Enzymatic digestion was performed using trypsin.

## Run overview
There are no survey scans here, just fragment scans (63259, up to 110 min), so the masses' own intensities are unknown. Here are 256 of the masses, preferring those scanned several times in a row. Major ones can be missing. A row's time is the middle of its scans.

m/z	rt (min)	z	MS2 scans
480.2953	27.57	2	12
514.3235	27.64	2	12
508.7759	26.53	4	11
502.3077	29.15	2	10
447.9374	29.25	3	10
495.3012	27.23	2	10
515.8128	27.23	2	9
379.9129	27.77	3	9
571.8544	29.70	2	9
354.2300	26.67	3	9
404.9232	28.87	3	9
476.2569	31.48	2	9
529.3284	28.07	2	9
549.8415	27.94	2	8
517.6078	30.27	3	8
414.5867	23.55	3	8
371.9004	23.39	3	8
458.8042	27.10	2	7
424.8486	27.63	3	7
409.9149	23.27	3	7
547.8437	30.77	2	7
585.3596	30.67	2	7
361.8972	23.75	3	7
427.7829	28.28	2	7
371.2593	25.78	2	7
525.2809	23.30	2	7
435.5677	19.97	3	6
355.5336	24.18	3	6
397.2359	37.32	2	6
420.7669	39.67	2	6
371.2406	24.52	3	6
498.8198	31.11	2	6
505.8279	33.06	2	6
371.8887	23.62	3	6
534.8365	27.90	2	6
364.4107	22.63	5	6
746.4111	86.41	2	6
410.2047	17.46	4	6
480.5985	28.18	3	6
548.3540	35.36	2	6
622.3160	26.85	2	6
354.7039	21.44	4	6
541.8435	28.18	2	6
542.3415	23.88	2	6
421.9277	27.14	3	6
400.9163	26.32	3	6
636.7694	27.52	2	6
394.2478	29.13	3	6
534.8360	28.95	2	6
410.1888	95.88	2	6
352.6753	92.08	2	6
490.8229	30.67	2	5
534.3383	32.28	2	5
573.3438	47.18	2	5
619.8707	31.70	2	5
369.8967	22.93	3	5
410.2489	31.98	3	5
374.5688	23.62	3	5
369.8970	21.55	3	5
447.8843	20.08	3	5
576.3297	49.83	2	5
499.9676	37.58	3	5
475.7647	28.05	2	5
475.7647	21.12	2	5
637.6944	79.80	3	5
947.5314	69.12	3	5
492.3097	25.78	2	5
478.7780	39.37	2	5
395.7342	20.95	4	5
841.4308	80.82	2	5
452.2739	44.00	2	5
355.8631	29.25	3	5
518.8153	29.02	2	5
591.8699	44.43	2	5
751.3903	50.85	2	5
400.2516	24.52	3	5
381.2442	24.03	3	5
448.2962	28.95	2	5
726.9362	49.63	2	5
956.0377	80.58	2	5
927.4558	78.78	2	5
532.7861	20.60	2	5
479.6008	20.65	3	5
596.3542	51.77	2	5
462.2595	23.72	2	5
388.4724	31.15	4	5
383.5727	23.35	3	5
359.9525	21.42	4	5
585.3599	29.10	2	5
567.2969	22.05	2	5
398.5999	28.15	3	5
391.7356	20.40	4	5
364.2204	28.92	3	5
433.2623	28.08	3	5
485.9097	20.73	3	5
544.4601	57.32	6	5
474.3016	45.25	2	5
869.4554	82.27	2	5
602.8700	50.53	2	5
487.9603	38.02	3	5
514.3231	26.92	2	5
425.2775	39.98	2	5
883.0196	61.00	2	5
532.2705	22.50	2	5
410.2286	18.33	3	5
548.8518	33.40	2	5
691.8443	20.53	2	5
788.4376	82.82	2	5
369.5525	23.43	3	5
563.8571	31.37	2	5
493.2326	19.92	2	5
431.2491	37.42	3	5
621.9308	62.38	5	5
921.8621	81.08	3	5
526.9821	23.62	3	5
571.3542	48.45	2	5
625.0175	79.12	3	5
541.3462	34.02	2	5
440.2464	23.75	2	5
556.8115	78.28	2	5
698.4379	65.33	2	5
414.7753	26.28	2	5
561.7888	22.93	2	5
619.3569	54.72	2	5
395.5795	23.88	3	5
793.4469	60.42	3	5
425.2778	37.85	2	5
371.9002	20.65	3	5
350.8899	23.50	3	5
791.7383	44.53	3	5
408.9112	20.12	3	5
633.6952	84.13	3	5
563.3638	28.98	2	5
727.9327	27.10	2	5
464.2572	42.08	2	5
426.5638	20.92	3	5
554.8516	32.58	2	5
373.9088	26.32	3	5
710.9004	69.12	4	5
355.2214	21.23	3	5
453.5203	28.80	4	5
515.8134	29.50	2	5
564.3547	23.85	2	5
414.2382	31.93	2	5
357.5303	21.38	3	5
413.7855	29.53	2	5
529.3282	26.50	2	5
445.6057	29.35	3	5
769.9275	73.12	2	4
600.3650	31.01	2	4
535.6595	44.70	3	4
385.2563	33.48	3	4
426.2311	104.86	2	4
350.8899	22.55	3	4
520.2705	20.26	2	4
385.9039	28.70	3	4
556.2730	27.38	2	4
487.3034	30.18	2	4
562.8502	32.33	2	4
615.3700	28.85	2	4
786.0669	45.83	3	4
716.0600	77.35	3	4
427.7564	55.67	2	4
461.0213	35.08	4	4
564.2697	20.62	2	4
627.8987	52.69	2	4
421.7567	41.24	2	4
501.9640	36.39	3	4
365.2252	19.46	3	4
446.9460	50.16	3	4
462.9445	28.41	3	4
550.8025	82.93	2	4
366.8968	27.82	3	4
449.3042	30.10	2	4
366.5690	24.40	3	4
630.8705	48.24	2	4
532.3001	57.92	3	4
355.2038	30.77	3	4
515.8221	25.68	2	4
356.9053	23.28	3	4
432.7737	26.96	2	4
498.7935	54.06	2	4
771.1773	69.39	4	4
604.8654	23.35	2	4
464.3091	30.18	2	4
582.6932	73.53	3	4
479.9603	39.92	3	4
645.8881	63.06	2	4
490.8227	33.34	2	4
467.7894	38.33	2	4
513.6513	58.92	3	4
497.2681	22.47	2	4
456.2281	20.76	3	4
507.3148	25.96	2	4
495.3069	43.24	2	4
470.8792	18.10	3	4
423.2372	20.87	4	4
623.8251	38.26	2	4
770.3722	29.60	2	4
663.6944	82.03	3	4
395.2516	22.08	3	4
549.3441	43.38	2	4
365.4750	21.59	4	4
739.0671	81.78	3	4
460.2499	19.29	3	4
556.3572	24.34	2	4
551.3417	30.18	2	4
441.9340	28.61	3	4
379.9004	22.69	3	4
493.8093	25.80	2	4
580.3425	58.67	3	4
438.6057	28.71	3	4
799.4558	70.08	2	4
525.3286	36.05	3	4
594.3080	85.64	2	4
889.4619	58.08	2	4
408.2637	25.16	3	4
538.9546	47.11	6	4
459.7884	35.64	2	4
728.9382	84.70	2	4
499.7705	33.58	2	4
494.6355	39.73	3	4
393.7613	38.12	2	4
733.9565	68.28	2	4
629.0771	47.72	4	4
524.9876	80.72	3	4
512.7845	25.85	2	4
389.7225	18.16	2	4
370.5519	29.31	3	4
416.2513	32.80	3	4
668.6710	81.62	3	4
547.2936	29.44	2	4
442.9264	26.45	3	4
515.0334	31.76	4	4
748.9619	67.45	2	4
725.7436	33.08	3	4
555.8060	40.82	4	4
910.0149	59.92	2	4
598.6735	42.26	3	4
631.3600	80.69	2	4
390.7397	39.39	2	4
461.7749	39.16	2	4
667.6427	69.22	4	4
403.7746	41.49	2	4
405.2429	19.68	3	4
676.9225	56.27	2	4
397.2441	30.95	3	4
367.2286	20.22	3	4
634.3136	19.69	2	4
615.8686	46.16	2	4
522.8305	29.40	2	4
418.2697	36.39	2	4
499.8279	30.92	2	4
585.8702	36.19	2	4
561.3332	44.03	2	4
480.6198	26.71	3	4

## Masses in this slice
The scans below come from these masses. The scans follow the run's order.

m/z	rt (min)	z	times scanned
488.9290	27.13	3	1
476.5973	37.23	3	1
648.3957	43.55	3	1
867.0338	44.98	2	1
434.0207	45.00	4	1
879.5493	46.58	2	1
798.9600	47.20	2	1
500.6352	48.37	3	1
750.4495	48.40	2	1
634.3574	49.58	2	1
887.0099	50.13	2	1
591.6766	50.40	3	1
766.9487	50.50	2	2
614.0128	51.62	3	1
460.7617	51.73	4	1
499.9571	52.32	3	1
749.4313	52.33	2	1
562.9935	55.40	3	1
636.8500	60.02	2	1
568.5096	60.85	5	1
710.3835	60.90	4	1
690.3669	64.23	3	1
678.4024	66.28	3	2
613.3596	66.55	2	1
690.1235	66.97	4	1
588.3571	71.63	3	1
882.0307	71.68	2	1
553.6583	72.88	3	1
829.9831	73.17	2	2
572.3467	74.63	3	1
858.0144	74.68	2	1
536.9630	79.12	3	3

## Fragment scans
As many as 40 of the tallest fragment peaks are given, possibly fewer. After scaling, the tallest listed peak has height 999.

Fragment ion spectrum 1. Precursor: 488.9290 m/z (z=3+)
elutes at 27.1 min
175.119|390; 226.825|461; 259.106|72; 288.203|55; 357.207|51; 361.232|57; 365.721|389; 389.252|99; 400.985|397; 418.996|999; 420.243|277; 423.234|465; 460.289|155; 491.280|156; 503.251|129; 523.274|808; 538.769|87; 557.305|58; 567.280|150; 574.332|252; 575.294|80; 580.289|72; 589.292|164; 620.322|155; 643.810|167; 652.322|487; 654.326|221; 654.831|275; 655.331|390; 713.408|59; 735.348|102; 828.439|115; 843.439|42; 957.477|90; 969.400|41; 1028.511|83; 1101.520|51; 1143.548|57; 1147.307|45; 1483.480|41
Candidates, best first:
* [TMTpro]-DAEDRNATIR | 99%
Interpreted peaks: 175.119: y1 | 288.203: y2 | 357.207: y6-NH3++ | 365.721: y6++ | 389.252: y3 | 420.243: b1 | 423.234: y7++ | 460.289: y4 | 491.280: b2 | 503.251: b6++ | 523.274: y9++ | 538.769: b7++ | 557.305: y5-NH3 | 574.332: y5 | 580.289: b8-H2O++ | 589.292: b8++ | 620.322: b3 | 713.408: y6-NH3 | 735.348: b4 | 828.439: y7-NH3 | 957.477: y8-NH3 | 1028.511: y9-NH3

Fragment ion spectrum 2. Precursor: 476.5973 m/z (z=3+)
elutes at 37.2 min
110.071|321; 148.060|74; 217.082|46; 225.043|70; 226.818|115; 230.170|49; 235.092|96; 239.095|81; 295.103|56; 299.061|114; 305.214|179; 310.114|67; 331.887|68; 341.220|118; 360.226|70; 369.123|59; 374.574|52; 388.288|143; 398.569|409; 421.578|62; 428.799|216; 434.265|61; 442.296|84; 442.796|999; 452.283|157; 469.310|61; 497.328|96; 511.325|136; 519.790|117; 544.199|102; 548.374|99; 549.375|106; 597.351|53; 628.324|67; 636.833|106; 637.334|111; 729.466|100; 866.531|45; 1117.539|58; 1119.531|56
Candidates, best first:
* [TMTpro]-FK[TMTpro]HGDSE | 99%
Interpreted peaks: 110.071: H immonium | 148.060: y1 | 217.082: y2-H2O | 235.092: y2 | 305.214: intact tag | 310.114: internal-HGD | 442.796: b2++ | 452.283: b1 | 511.325: b3++ | 544.199: y5 | 597.351: b5++

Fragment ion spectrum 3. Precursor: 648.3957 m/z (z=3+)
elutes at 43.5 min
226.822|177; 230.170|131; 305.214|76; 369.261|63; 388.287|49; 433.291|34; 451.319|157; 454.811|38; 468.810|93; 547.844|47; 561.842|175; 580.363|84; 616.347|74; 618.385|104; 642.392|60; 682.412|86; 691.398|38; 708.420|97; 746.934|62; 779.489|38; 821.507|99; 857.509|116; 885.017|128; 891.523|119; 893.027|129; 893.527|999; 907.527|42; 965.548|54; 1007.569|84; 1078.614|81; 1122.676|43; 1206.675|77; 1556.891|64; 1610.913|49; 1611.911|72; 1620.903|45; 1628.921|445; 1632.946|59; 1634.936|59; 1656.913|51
Candidates, best first:
* [TMTpro]-NAEK[TMTpro]ALQEK[TMTpro] | 99%
Interpreted peaks: 305.214: intact tag | 451.319: y1 | 561.842: b5++ | 580.363: y2 | 618.385: b6++ | 642.392: precursor-H2O+++ | 682.412: b7++ | 691.398: y3-NH3 | 708.420: y3 | 746.934: b8++ | 821.507: y4 | 1122.676: b5

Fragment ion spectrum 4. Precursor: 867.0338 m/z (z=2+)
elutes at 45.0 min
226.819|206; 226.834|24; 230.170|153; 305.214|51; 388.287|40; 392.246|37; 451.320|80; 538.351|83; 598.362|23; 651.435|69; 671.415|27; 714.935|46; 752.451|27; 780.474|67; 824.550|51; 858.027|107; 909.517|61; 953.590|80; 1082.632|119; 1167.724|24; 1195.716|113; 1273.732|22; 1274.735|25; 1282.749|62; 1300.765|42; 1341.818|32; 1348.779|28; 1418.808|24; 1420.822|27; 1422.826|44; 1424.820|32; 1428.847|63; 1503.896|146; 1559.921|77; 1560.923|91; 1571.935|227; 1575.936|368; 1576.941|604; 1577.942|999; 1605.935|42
Candidates, best first:
* [TMTpro]-SK[TMTpro]EELSK[TMTpro] | 95%
Interpreted peaks: 305.214: intact tag | 392.246: b1 | 451.320: y1 | 538.351: y2 | 598.362: b5++ | 651.435: y3 | 671.415: y6++ | 780.474: y4 | 824.550: b2 | 858.027: precursor-H2O++ | 909.517: y5 | 953.590: b3 | 1082.632: b4 | 1167.724: a5 | 1195.716: b5 | 1282.749: b6 | 1341.818: y6

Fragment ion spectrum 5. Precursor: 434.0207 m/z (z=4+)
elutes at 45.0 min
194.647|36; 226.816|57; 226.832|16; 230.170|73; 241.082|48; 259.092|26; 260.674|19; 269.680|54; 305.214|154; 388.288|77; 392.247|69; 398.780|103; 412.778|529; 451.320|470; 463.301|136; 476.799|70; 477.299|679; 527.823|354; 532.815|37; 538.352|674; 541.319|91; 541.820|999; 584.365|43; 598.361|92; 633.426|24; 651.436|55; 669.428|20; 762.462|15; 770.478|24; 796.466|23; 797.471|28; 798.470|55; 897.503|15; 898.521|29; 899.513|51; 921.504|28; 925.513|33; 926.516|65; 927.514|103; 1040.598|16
The same neutral mass as scan 4, at another charge and at about the same time. The peaks in common include that scan's b1, b5++, y1, y2 and y3.
Candidates, best first:
* [TMTpro]-SK[TMTpro]EELSK[TMTpro] | 95%
Interpreted peaks: 241.082: internal-EE-H2O | 259.092: internal-EE | 260.674: y2-H2O++ | 269.680: y2++ | 305.214: intact tag | 392.247: b1 | 412.778: b2++ | 451.320: y1 | 477.299: b3++ | 532.815: b4-H2O++ | 538.352: y2 | 541.820: b4++ | 598.361: b5++ | 633.426: y3-H2O | 651.436: y3 | 762.462: y4-H2O

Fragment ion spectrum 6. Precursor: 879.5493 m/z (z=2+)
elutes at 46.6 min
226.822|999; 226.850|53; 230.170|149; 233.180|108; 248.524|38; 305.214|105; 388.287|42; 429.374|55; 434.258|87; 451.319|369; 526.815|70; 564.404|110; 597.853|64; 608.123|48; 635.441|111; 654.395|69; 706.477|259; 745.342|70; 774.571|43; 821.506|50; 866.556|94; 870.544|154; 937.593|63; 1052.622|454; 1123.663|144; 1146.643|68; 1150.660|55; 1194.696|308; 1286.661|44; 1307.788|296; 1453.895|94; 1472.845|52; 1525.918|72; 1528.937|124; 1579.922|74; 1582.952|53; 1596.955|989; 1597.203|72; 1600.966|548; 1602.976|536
Candidates, best first:
* [TMTpro]-EK[TMTpro]ADAAIK[TMTpro] | 99%
Interpreted peaks: 305.214: intact tag | 434.258: b1 | 451.319: y1 | 526.815: b4++ | 564.404: y2 | 597.853: b6++ | 635.441: y3 | 654.395: b7++ | 706.477: y4 | 821.506: y5 | 866.556: b2 | 870.544: precursor-H2O++ | 937.593: b3 | 1052.622: b4 | 1123.663: b5 | 1194.696: b6 | 1307.788: b7

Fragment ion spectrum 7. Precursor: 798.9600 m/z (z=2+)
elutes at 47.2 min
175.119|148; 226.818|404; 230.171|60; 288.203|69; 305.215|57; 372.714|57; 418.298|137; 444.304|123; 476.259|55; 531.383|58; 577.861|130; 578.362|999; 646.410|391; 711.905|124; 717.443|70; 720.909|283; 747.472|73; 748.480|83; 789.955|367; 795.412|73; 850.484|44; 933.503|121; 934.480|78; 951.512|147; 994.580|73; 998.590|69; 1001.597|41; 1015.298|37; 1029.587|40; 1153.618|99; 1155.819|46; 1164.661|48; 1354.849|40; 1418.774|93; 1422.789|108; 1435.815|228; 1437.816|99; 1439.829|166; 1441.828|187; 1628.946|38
Candidates, best first:
* [TMTpro]-ILDAPHSDLRR | 99%
Interpreted peaks: 175.119: y1 | 305.215: intact tag | 418.298: b1 | 444.304: y3 | 476.259: y8++ | 531.383: b2 | 646.410: b3 | 711.905: b10++ | 717.443: b4 | 789.955: precursor-H2O++ | 933.503: y8-H2O | 934.480: y8-NH3 | 951.512: y8 | 1153.618: b8

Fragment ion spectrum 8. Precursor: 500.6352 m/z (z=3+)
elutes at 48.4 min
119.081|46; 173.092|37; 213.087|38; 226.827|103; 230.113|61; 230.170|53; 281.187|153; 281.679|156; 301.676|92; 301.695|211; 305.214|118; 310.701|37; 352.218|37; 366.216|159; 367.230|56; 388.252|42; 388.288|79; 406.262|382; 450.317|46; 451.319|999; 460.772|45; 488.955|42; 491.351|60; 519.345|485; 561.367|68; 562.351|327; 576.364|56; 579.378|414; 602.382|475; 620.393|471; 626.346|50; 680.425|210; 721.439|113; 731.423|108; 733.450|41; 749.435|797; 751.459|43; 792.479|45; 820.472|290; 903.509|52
Candidates, best first:
* [TMTpro]-TLTEATQK[TMTpro] | 99%
Interpreted peaks: 173.092: internal-AT | 230.113: internal-TQ | 281.679: y2-NH3++ | 305.214: intact tag | 367.230: y4-H2O++ | 406.262: b1 | 451.319: y1 | 491.351: a2 | 519.345: b2 | 561.367: y2-H2O | 562.351: y2-NH3 | 579.378: y2 | 602.382: b3-H2O | 620.393: b3 | 680.425: y3 | 721.439: a4 | 731.423: b4-H2O | 733.450: y4-H2O | 749.435: b4 | 751.459: y4 | 792.479: a5 | 820.472: b5 | 903.509: b6-H2O

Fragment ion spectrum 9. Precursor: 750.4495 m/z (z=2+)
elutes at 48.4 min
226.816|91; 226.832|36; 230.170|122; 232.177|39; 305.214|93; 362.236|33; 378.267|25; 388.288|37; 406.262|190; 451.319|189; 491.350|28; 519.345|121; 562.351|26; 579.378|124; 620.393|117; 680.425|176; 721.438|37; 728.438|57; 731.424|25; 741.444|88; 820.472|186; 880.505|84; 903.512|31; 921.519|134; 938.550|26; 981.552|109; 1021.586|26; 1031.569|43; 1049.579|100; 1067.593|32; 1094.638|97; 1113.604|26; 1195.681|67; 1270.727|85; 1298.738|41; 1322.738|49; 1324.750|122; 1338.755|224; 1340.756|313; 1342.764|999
Same neutral mass as scan 8, in a different charge state and at about the same time. Shared peaks include that scan's b1, b2, b3, b5, y1, y2 and y3.
Candidates, best first:
* [TMTpro]-TLTEATQK[TMTpro] | 99%
Interpreted peaks: 305.214: intact tag | 378.267: a1 | 406.262: b1 | 451.319: y1 | 491.350: a2 | 519.345: b2 | 562.351: y2-NH3 | 579.378: y2 | 620.393: b3 | 680.425: y3 | 731.424: b4-H2O | 741.444: precursor-H2O++ | 820.472: b5 | 880.505: y5 | 903.512: b6-H2O | 921.519: b6 | 981.552: y6 | 1021.586: a7 | 1031.569: b7-H2O | 1049.579: b7 | 1094.638: y7

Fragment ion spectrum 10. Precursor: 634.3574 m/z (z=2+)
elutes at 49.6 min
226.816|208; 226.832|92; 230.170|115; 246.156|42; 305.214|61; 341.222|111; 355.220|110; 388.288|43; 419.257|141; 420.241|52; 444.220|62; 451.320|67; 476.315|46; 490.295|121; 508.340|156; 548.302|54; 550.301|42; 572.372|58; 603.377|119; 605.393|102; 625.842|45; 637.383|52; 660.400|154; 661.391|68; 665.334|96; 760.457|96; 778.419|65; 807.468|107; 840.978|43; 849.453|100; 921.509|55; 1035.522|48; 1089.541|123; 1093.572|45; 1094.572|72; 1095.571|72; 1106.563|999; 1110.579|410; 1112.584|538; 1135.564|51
Candidates, best first:
* [TMTpro]-NAIGFNTAR | 99%
Interpreted peaks: 246.156: y2 | 305.214: intact tag | 419.257: b1 | 444.220: y4-NH3 | 490.295: b2 | 603.377: b3 | 625.842: precursor-NH3++ | 660.400: b4 | 665.334: y6 | 778.419: y7 | 807.468: b5 | 849.453: y8 | 921.509: b6

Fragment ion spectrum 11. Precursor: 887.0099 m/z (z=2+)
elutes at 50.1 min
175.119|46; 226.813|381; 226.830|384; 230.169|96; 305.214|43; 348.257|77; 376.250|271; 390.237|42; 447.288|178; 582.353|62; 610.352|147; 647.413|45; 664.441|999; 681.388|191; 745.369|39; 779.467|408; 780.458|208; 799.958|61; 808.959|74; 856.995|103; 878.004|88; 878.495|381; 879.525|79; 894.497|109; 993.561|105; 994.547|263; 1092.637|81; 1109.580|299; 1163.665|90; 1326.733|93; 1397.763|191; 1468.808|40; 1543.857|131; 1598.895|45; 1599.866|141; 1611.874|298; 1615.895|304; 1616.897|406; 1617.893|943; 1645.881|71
Candidates, best first:
* [TMTpro]-AAYAVVDDGK[TMTpro]R | 99%
Interpreted peaks: 175.119: y1 | 305.214: intact tag | 348.257: a1 | 376.250: b1 | 447.288: b2 | 582.353: a3 | 610.352: b3 | 647.413: y3-NH3 | 664.441: y3 | 681.388: b4 | 779.467: y4 | 780.458: b5 | 799.958: b10++ | 878.004: precursor-H2O++ | 878.495: precursor-NH3++ | 879.525: b6 | 894.497: y5 | 993.561: y6 | 994.547: b7 | 1092.637: y7 | 1109.580: b8 | 1163.665: y8 | 1326.733: y9 | 1397.763: y10 | 1598.895: b10

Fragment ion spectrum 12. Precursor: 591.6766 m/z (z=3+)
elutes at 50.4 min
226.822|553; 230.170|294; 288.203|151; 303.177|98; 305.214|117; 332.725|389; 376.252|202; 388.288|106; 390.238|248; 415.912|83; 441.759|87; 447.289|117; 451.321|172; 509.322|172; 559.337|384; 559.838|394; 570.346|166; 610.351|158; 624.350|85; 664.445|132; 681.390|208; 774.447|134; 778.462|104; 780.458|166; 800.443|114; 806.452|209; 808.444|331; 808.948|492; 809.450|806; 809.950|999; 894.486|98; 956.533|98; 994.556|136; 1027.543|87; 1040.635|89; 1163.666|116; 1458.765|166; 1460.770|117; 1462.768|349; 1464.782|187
Same neutral mass as scan 11, in a different charge state and at about the same time. Recurring here: that scan's b1, b2, b3, b4, b5, b7, y3 and y8.
Candidates, best first:
* [TMTpro]-AAYAVVDDGK[TMTpro]R | 99%
Interpreted peaks: 305.214: intact tag | 332.725: y3++ | 376.252: b1 | 390.238: y4++ | 447.289: b2 | 610.351: b3 | 664.445: y3 | 681.390: b4 | 780.458: b5 | 994.556: b7 | 1163.666: y8

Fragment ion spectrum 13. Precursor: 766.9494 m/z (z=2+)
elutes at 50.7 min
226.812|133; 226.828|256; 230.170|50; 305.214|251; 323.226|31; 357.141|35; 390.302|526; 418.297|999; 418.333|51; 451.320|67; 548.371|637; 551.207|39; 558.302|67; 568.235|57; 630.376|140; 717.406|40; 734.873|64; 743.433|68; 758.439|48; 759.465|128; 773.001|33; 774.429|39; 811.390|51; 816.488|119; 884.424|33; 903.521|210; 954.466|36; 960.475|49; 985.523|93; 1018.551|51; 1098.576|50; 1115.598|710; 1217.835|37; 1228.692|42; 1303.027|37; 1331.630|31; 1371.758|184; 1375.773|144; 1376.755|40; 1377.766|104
Candidates, best first:
* [TMTpro]-IPN[Deamidated]SGPNPK[TMTpro] | 99%
Interpreted peaks: 305.214: intact tag | 357.141: internal-PN[Deamidated]SG | 390.302: a1 | 418.297: b1 | 451.320: y1 | 548.371: y2 | 558.302: y8++ | 568.235: internal-PN[Deamidated]SGPN | 630.376: b3 | 717.406: b4 | 758.439: precursor-NH3++ | 759.465: y4 | 774.429: b5 | 816.488: y5 | 903.521: y6 | 985.523: b7 | 1018.551: y7 | 1098.576: y8-NH3 | 1115.598: y8

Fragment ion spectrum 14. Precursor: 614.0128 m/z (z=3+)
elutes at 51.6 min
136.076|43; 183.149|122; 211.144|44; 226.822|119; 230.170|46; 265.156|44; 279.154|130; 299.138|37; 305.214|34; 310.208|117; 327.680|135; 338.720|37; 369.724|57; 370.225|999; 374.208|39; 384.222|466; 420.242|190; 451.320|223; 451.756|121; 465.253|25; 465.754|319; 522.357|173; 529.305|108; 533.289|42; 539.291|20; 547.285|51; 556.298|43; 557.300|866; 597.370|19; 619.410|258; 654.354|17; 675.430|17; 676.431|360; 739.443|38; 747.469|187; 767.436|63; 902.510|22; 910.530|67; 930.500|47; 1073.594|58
Candidates, best first:
* [TMTpro]-DHPIYYAGPAK[TMTpro] | 99%
Interpreted peaks: 136.076: Y immonium | 183.149: internal-PI-CO | 211.144: internal-PI | 279.154: b2++ | 305.214: intact tag | 310.208: y3++ | 327.680: b3++ | 338.720: y4++ | 374.208: internal-PIY | 384.222: b4++ | 420.242: b1 | 451.320: y1 | 465.754: b5++ | 522.357: y2 | 529.305: a2 | 539.291: b2-H2O | 547.285: b6++ | 557.300: b2 | 619.410: y3 | 654.354: b3 | 676.431: y4 | 739.443: a4 | 747.469: y5 | 767.436: b4 | 902.510: a5 | 910.530: y6 | 930.500: b5 | 1073.594: y7

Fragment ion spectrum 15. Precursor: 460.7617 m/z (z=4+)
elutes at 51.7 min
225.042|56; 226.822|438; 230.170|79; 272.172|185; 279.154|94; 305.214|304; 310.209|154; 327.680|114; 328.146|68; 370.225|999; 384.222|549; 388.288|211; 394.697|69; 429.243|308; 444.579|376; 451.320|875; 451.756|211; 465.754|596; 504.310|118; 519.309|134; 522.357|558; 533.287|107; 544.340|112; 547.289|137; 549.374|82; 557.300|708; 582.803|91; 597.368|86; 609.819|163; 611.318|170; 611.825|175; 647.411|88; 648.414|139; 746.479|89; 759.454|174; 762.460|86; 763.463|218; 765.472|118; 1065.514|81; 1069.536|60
Same neutral mass as scan 14, in a different charge state and at about the same time. The peaks in common include that scan's b2++, b3++, b4++, b5++, b6++, y1, y2 and y3++.
Candidates, best first:
* [TMTpro]-DHPIYYAGPAK[TMTpro] | 99%
Interpreted peaks: 279.154: b2++ | 305.214: intact tag | 310.209: y3++ | 327.680: b3++ | 384.222: b4++ | 451.320: y1 | 465.754: b5++ | 522.357: y2 | 547.289: b6++ | 557.300: b2 | 582.803: b7++ | 611.318: b8++

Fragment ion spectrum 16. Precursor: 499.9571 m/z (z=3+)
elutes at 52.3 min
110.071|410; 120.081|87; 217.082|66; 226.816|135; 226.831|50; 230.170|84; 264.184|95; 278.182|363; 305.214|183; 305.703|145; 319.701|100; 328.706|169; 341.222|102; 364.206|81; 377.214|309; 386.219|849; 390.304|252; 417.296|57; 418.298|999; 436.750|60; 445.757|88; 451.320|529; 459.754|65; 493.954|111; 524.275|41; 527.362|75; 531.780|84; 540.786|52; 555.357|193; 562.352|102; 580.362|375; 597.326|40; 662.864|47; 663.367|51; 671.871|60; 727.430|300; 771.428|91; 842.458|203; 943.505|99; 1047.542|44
Candidates, best first:
* [TMTpro]-IHTDFEK[TMTpro] | 99%
Interpreted peaks: 110.071: H immonium | 120.081: F immonium | 217.082: internal-TD | 278.182: b2++ | 305.214: intact tag | 319.701: b3-H2O++ | 328.706: b3++ | 377.214: b4-H2O++ | 386.219: b4++ | 390.304: a1 | 418.298: b1 | 451.320: y1 | 459.754: b5++ | 493.954: precursor-H2O+++ | 524.275: b6++ | 527.362: a2 | 531.780: y6-H2O++ | 540.786: y6++ | 555.357: b2 | 562.352: y2-H2O | 580.362: y2 | 727.430: y3 | 771.428: b4 | 842.458: y4 | 943.505: y5 | 1047.542: b6

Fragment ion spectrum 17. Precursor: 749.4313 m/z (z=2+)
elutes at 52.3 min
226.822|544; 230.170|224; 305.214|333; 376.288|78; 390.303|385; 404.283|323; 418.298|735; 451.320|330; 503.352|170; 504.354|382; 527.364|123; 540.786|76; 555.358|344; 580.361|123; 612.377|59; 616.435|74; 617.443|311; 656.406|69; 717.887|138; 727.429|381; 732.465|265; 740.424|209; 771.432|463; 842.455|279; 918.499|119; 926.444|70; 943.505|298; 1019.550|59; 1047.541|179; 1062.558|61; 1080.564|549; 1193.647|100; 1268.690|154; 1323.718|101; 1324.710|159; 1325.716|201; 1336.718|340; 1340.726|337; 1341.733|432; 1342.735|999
The same neutral mass as scan 16, in a different charge state and at about the same time. Recurring here: that scan's b4, b6, y1, y2, y3, y4, y5 and y6++.
Candidates, best first:
* [TMTpro]-IHTDFEK[TMTpro] | 99%
Interpreted peaks: 305.214: intact tag | 390.303: a1 | 418.298: b1 | 451.320: y1 | 527.364: a2 | 540.786: y6++ | 555.358: b2 | 580.361: y2 | 656.406: b3 | 727.429: y3 | 740.424: precursor-H2O++ | 771.432: b4 | 842.455: y4 | 918.499: b5 | 943.505: y5 | 1019.550: a6 | 1047.541: b6 | 1062.558: y6-H2O | 1080.564: y6

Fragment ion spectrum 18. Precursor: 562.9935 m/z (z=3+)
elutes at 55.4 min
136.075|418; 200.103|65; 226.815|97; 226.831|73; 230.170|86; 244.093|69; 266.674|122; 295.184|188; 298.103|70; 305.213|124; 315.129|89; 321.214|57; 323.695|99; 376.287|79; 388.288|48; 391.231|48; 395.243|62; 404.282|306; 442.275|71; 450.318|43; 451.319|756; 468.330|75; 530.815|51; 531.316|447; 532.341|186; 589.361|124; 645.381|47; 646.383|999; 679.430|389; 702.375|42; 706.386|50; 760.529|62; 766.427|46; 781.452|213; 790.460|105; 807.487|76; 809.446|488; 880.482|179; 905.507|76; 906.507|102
Candidates, best first:
* [TMTpro]-VQGGYAQDLK[TMTpro] | 99%
Interpreted peaks: 136.075: Y immonium | 200.103: internal-AQ | 244.093: internal-QD | 305.213: intact tag | 315.129: internal-AQD | 376.287: a1 | 395.243: y4-H2O++ | 404.282: b1 | 451.319: y1 | 532.341: b2 | 589.361: b3 | 646.383: b4 | 679.430: y3 | 781.452: a5 | 790.460: y4-NH3 | 807.487: y4 | 809.446: b5 | 880.482: b6

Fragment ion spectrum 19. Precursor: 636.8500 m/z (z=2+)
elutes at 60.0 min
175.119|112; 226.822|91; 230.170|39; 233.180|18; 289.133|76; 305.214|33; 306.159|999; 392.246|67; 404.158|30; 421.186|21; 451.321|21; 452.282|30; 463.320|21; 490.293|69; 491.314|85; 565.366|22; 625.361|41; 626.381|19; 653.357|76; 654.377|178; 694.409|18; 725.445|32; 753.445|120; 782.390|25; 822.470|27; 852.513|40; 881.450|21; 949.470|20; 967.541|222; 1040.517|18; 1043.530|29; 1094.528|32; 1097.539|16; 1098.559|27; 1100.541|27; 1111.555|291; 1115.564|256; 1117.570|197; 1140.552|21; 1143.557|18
Candidates, best first:
* [TMTpro]-SVYVVDMR | 99%
Interpreted peaks: 175.119: y1 | 289.133: y2-NH3 | 305.214: intact tag | 306.159: y2 | 392.246: b1 | 404.158: y3-NH3 | 421.186: y3 | 463.320: a2 | 491.314: b2 | 626.381: a3 | 654.377: b3 | 753.445: b4 | 782.390: y6 | 852.513: b5 | 881.450: y7 | 967.541: b6

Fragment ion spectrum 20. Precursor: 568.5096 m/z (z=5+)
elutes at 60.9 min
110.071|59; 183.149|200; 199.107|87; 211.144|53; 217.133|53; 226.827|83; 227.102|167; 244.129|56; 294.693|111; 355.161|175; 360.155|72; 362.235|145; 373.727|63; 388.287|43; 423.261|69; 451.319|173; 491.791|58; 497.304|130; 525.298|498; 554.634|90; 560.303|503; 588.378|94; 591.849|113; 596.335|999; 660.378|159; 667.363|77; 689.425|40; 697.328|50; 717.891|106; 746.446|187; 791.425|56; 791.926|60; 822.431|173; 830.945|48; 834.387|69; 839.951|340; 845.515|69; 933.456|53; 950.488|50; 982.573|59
Candidates, best first:
* [TMTpro]-GYAPEQPIPFDHSLHVGTHK[TMTpro] | 99%
Interpreted peaks: 110.071: H immonium | 183.149: internal-PI-CO | 199.107: internal-PE-CO | 211.144: internal-PI | 227.102: internal-PE | 294.693: y2++ | 355.161: internal-PEQ | 360.155: internal-PFD | 362.235: b1 | 373.727: y4++ | 423.261: y5++ | 451.319: y1 | 491.791: y6++ | 497.304: a2 | 525.298: b2 | 560.303: y12+++ | 588.378: y2 | 591.849: y8++ | 596.335: b3 | 660.378: y9++ | 689.425: y3 | 697.328: internal-PFDHSL | 717.891: y10++ | 746.446: y4 | 791.425: y11++ | 791.926: y11++ iso1 | 822.431: b5 | 830.945: y12-H2O++ | 839.951: y12++ | 845.515: y5 | 933.456: b6-NH3 | 950.488: b6 | 982.573: y6

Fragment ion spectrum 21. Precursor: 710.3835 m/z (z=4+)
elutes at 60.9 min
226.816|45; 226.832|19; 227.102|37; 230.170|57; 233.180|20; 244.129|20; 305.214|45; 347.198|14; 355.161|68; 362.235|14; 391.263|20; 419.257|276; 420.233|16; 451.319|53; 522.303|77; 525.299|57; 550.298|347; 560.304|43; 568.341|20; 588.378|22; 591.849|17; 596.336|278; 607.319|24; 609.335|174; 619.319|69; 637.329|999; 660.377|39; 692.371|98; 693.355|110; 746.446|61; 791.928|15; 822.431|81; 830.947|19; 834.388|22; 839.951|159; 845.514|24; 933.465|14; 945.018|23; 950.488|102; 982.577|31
Same neutral mass as scan 20, in a different charge state and at about the same time. Shared peaks include that scan's y2, y4, y5, y6, y8++, y9++, y12++ and y12+++.
Candidates, best first:
* [TMTpro]-GYAPEQPIPFDHSLHVGTHK[TMTpro] | 99%
Interpreted peaks: 305.214: intact tag | 355.161: internal-PEQ | 362.235: b1 | 451.319: y1 | 525.299: b2 | 560.304: y12+++ | 568.341: a3 | 588.378: y2 | 591.849: y8++ | 596.336: b3 | 660.377: y9++ | 746.446: y4 | 822.431: b5 | 830.947: y12-H2O++ | 839.951: y12++ | 845.514: y5 | 933.465: b6-NH3 | 945.018: y14++ | 950.488: b6 | 982.577: y6

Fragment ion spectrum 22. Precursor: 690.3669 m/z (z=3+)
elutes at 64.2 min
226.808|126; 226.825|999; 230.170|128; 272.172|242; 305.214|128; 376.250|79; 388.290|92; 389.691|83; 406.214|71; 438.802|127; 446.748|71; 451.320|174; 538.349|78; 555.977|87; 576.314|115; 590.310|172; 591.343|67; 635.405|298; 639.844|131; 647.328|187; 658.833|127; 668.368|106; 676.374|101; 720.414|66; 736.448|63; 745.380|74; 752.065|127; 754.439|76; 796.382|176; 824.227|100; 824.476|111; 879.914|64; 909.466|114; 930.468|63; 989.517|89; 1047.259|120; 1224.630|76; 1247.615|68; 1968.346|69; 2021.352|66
Candidates, best first:
* [TMTpro]-EGGTM[Oxidation]IYNFTPSK[TMTpro] | 99%
Interpreted peaks: 305.214: intact tag | 451.320: y1 | 538.349: y2 | 635.405: y3 | 736.448: y4 | 796.382: b5 | 909.466: b6

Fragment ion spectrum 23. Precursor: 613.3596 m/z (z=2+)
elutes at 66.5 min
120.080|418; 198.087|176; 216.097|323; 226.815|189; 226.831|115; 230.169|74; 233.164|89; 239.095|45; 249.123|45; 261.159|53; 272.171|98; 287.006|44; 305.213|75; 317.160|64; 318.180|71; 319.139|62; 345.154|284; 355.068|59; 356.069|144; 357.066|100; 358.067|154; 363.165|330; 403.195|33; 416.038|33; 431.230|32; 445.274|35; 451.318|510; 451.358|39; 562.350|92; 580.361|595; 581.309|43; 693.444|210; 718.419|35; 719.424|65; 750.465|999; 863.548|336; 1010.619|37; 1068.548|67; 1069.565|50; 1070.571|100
Candidates, best first:
* NTFLGLEK[TMTpro] | 99%
Interpreted peaks: 120.080: F immonium | 198.087: b2-H2O | 216.097: b2 | 233.164: internal-FL-CO | 249.123: internal-TF | 261.159: internal-FL | 305.213: intact tag | 318.180: internal-FLG | 345.154: b3-H2O | 363.165: b3 | 451.318: y1 | 562.350: y2-H2O | 580.361: y2 | 693.444: y3 | 750.465: y4 | 863.548: y5 | 1010.619: y6

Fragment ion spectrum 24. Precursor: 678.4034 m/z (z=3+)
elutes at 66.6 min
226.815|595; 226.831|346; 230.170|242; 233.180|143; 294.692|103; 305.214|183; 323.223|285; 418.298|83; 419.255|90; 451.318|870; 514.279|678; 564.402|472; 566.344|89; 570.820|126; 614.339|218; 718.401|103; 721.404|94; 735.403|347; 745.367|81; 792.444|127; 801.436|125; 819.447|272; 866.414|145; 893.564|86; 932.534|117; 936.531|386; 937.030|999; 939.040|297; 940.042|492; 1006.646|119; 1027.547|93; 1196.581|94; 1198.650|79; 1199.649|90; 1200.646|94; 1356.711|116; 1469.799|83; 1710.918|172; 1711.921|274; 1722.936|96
Candidates, best first: unknown

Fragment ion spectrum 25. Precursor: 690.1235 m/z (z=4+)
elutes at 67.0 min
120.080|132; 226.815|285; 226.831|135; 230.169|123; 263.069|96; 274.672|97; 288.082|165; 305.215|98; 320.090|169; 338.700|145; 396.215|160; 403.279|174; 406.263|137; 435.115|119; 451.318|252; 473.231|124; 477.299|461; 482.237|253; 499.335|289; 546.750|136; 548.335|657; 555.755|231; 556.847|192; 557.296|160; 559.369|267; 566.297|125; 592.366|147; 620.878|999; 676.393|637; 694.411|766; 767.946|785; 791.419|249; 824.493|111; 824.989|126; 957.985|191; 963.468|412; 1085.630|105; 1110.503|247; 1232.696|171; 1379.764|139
Candidates, best first:
* [TMTpro]-TAAQDGDM[Oxidation]IFFGADNK[TMTpro]K[TMTpro] | 99%
Interpreted peaks: 120.080: F immonium | 263.069: internal-DM[Oxidation] | 288.082: internal-DGD | 305.215: intact tag | 320.090: internal-GDM[Oxidation] | 406.263: b1 | 435.115: internal-DGDM[Oxidation] | 451.318: y1 | 477.299: b2 | 499.335: y3++ | 548.335: b3 | 556.847: y4++ | 592.366: y5++ | 620.878: y6++ | 676.393: b4 | 694.411: y7++ | 767.946: y8++ | 791.419: b5 | 824.493: y9++ | 824.989: y9++ iso1 | 963.468: b7 | 1110.503: b8

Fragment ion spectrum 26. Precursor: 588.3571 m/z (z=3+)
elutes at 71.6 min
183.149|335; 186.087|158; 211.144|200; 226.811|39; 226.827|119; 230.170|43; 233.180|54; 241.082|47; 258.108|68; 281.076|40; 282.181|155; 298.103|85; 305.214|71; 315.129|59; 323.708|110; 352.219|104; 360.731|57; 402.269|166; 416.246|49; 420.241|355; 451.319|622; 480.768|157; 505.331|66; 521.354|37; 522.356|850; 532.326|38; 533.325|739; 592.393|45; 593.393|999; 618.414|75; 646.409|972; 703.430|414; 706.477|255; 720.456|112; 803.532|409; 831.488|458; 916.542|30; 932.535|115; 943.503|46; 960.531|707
Candidates, best first:
* [TMTpro]-DLLGQEPLAAK[TMTpro] | 99%
Interpreted peaks: 183.149: internal-PL-CO | 186.087: internal-GQ | 211.144: internal-PL | 258.108: internal-QE | 282.181: internal-PLA | 305.214: intact tag | 315.129: internal-GQE | 402.269: y5++ | 420.241: b1 | 451.319: y1 | 505.331: a2 | 522.356: y2 | 533.325: b2 | 593.393: y3 | 618.414: a3 | 646.409: b3 | 703.430: b4 | 706.477: y4 | 803.532: y5 | 831.488: b5 | 932.535: a6 | 943.503: b6-NH3 | 960.531: b6

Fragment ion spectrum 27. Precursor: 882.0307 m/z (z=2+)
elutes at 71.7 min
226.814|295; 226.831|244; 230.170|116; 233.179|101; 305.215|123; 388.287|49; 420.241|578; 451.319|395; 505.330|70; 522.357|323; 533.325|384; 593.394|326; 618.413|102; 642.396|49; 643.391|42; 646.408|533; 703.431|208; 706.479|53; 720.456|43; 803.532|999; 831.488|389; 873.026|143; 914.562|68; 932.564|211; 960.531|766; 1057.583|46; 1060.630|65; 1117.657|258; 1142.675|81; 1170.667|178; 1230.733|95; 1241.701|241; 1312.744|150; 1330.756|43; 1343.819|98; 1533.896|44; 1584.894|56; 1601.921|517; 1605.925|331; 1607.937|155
Same neutral mass as scan 26, in a different charge state and at about the same time. Recurring here: that scan's b4, b5, b6, y1, y2, y3, y4 and y5.
Candidates, best first:
* [TMTpro]-DLLGQEPLAAK[TMTpro] | 99%
Interpreted peaks: 305.215: intact tag | 420.241: b1 | 451.319: y1 | 505.330: a2 | 522.357: y2 | 533.325: b2 | 593.394: y3 | 618.413: a3 | 646.408: b3 | 703.431: b4 | 706.479: y4 | 803.532: y5 | 831.488: b5 | 873.026: precursor-H2O++ | 914.562: y6-H2O | 932.564: y6 | 960.531: b6 | 1057.583: b7 | 1060.630: y7 | 1117.657: y8 | 1142.675: a8 | 1170.667: b8 | 1230.733: y9 | 1241.701: b9 | 1312.744: b10 | 1343.819: y10

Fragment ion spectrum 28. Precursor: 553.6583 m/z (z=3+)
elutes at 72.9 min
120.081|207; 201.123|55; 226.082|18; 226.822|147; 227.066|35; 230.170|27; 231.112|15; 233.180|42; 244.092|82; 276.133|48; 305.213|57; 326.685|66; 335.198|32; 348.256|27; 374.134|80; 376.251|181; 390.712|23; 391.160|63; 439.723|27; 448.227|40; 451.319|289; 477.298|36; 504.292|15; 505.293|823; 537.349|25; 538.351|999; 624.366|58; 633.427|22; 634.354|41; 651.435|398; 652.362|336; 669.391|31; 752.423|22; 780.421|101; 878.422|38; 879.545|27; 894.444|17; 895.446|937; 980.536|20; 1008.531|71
Candidates, best first:
* [TMTpro]-AEFQDIISK[TMTpro] | 99%
Interpreted peaks: 120.081: F immonium | 201.123: internal-IS | 244.092: internal-QD | 276.133: internal-FQ | 305.213: intact tag | 348.256: a1 | 376.251: b1 | 391.160: internal-FQD | 451.319: y1 | 477.298: a2 | 505.293: b2 | 538.351: y2 | 624.366: a3 | 633.427: y3-H2O | 634.354: b3-H2O | 651.435: y3 | 652.362: b3 | 752.423: a4 | 780.421: b4 | 878.422: b5-NH3 | 879.545: y5 | 895.446: b5 | 980.536: a6 | 1008.531: b6

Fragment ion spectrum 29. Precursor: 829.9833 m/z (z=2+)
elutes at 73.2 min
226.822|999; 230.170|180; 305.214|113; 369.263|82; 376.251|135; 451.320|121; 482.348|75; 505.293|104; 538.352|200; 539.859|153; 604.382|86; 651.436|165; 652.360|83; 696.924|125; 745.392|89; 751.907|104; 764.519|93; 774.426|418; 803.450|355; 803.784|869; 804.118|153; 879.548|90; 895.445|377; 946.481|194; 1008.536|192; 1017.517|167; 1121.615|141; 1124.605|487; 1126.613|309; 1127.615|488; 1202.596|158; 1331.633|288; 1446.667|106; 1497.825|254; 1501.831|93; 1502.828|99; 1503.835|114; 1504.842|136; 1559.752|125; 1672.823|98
Same neutral mass as scan 28, in a different charge state and at about the same time. The peaks in common include scan 28's b2, b3, b5, b6, y1, y2, y3 and y5.
Candidates, best first:
* [TMTpro]-AEFQDIISK[TMTpro] | 99%
Interpreted peaks: 305.214: intact tag | 376.251: b1 | 451.320: y1 | 505.293: b2 | 538.352: y2 | 651.436: y3 | 652.360: b3 | 764.519: y4 | 879.548: y5 | 895.445: b5 | 1008.536: b6 | 1121.615: b7

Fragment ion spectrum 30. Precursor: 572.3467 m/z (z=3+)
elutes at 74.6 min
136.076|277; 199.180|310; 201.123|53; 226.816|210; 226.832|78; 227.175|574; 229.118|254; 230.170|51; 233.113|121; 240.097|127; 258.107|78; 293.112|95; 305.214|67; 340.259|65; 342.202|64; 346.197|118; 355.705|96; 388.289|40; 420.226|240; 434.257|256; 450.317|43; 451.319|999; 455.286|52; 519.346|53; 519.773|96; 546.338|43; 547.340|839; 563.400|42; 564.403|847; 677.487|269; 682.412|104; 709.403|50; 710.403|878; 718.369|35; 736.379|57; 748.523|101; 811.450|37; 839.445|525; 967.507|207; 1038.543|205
Candidates, best first:
* [TMTpro]-ELYEQALLK[TMTpro] | 99%
Interpreted peaks: 136.076: Y immonium | 199.180: internal-LL-CO | 227.175: internal-LL | 240.097: internal-EQ-H2O | 258.107: internal-EQ | 293.112: internal-YE | 305.214: intact tag | 434.257: b1 | 451.319: y1 | 519.346: a2 | 547.340: b2 | 564.403: y2 | 677.487: y3 | 682.412: a3 | 710.403: b3 | 748.523: y4 | 811.450: a4 | 839.445: b4 | 967.507: b5 | 1038.543: b6

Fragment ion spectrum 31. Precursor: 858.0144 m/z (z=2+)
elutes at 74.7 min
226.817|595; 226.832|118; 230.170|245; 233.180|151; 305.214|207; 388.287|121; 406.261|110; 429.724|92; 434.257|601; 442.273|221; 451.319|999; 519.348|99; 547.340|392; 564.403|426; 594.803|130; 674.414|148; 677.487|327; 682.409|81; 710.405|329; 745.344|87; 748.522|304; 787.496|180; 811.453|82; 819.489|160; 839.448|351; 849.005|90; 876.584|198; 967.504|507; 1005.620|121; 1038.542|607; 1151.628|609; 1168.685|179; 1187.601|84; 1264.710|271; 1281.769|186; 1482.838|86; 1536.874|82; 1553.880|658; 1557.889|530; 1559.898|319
The same neutral mass as scan 30, in a different charge state and at about the same time. Recurring here: scan 30's b3, b4, b5, b6, y1, y2, y3 and y4.
Candidates, best first:
* [TMTpro]-ELYEQALLK[TMTpro] | 99%
Interpreted peaks: 305.214: intact tag | 406.261: a1 | 434.257: b1 | 451.319: y1 | 519.348: a2 | 547.340: b2 | 564.403: y2 | 677.487: y3 | 682.409: a3 | 710.405: b3 | 748.522: y4 | 811.453: a4 | 839.448: b4 | 849.005: precursor-H2O++ | 876.584: y5 | 967.504: b5 | 1005.620: y6 | 1038.542: b6 | 1151.628: b7 | 1168.685: y7 | 1264.710: b8 | 1281.769: y8

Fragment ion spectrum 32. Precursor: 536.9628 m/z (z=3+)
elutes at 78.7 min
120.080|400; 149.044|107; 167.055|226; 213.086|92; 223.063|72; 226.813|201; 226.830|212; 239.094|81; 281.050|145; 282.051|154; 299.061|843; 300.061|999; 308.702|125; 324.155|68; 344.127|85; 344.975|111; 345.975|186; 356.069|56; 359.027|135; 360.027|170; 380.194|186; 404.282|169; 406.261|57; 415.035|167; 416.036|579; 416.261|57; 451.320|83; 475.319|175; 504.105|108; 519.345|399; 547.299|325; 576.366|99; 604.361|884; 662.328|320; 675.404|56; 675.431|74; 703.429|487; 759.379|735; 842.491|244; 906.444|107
Candidates, best first:
* [TMTpro]-VAEVFPDMIQR | 99%
Interpreted peaks: 120.080: F immonium | 213.086: internal-PD | 344.127: internal-PDM | 380.194: y6++ | 404.282: b1 | 416.261: y3 | 475.319: b2 | 547.299: y4 | 576.366: a3 | 604.361: b3 | 662.328: y5 | 675.431: a4 | 703.429: b4 | 759.379: y6 | 906.444: y7

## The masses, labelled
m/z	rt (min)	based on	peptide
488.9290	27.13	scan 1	[TMTpro]-DAEDRNATIR
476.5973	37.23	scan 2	[TMTpro]-FK[TMTpro]HGDSE
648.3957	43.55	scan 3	[TMTpro]-NAEK[TMTpro]ALQEK[TMTpro]
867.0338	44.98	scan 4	[TMTpro]-SK[TMTpro]EELSK[TMTpro]
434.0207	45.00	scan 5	[TMTpro]-SK[TMTpro]EELSK[TMTpro]
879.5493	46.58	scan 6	[TMTpro]-EK[TMTpro]ADAAIK[TMTpro]
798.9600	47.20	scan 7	[TMTpro]-ILDAPHSDLRR
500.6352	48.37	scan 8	[TMTpro]-TLTEATQK[TMTpro]
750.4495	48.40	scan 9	[TMTpro]-TLTEATQK[TMTpro]
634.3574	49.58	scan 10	[TMTpro]-NAIGFNTAR
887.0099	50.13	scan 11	[TMTpro]-AAYAVVDDGK[TMTpro]R
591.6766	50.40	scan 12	[TMTpro]-AAYAVVDDGK[TMTpro]R
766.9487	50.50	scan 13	[TMTpro]-IPN[Deamidated]SGPNPK[TMTpro]
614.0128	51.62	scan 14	[TMTpro]-DHPIYYAGPAK[TMTpro]
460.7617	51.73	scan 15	[TMTpro]-DHPIYYAGPAK[TMTpro]
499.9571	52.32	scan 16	[TMTpro]-IHTDFEK[TMTpro]
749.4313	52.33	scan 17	[TMTpro]-IHTDFEK[TMTpro]
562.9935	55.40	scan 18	[TMTpro]-VQGGYAQDLK[TMTpro]
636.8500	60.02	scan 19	[TMTpro]-SVYVVDMR
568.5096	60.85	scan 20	[TMTpro]-GYAPEQPIPFDHSLHVGTHK[TMTpro]
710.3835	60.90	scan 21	[TMTpro]-GYAPEQPIPFDHSLHVGTHK[TMTpro]
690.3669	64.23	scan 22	[TMTpro]-EGGTM[Oxidation]IYNFTPSK[TMTpro]
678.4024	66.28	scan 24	unknown
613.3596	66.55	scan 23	NTFLGLEK[TMTpro]
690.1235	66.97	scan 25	[TMTpro]-TAAQDGDM[Oxidation]IFFGADNK[TMTpro]K[TMTpro]
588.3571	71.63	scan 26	[TMTpro]-DLLGQEPLAAK[TMTpro]
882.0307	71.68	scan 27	[TMTpro]-DLLGQEPLAAK[TMTpro]
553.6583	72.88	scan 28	[TMTpro]-AEFQDIISK[TMTpro]
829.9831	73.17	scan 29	[TMTpro]-AEFQDIISK[TMTpro]
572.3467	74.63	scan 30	[TMTpro]-ELYEQALLK[TMTpro]
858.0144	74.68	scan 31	[TMTpro]-ELYEQALLK[TMTpro]
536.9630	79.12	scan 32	[TMTpro]-VAEVFPDMIQR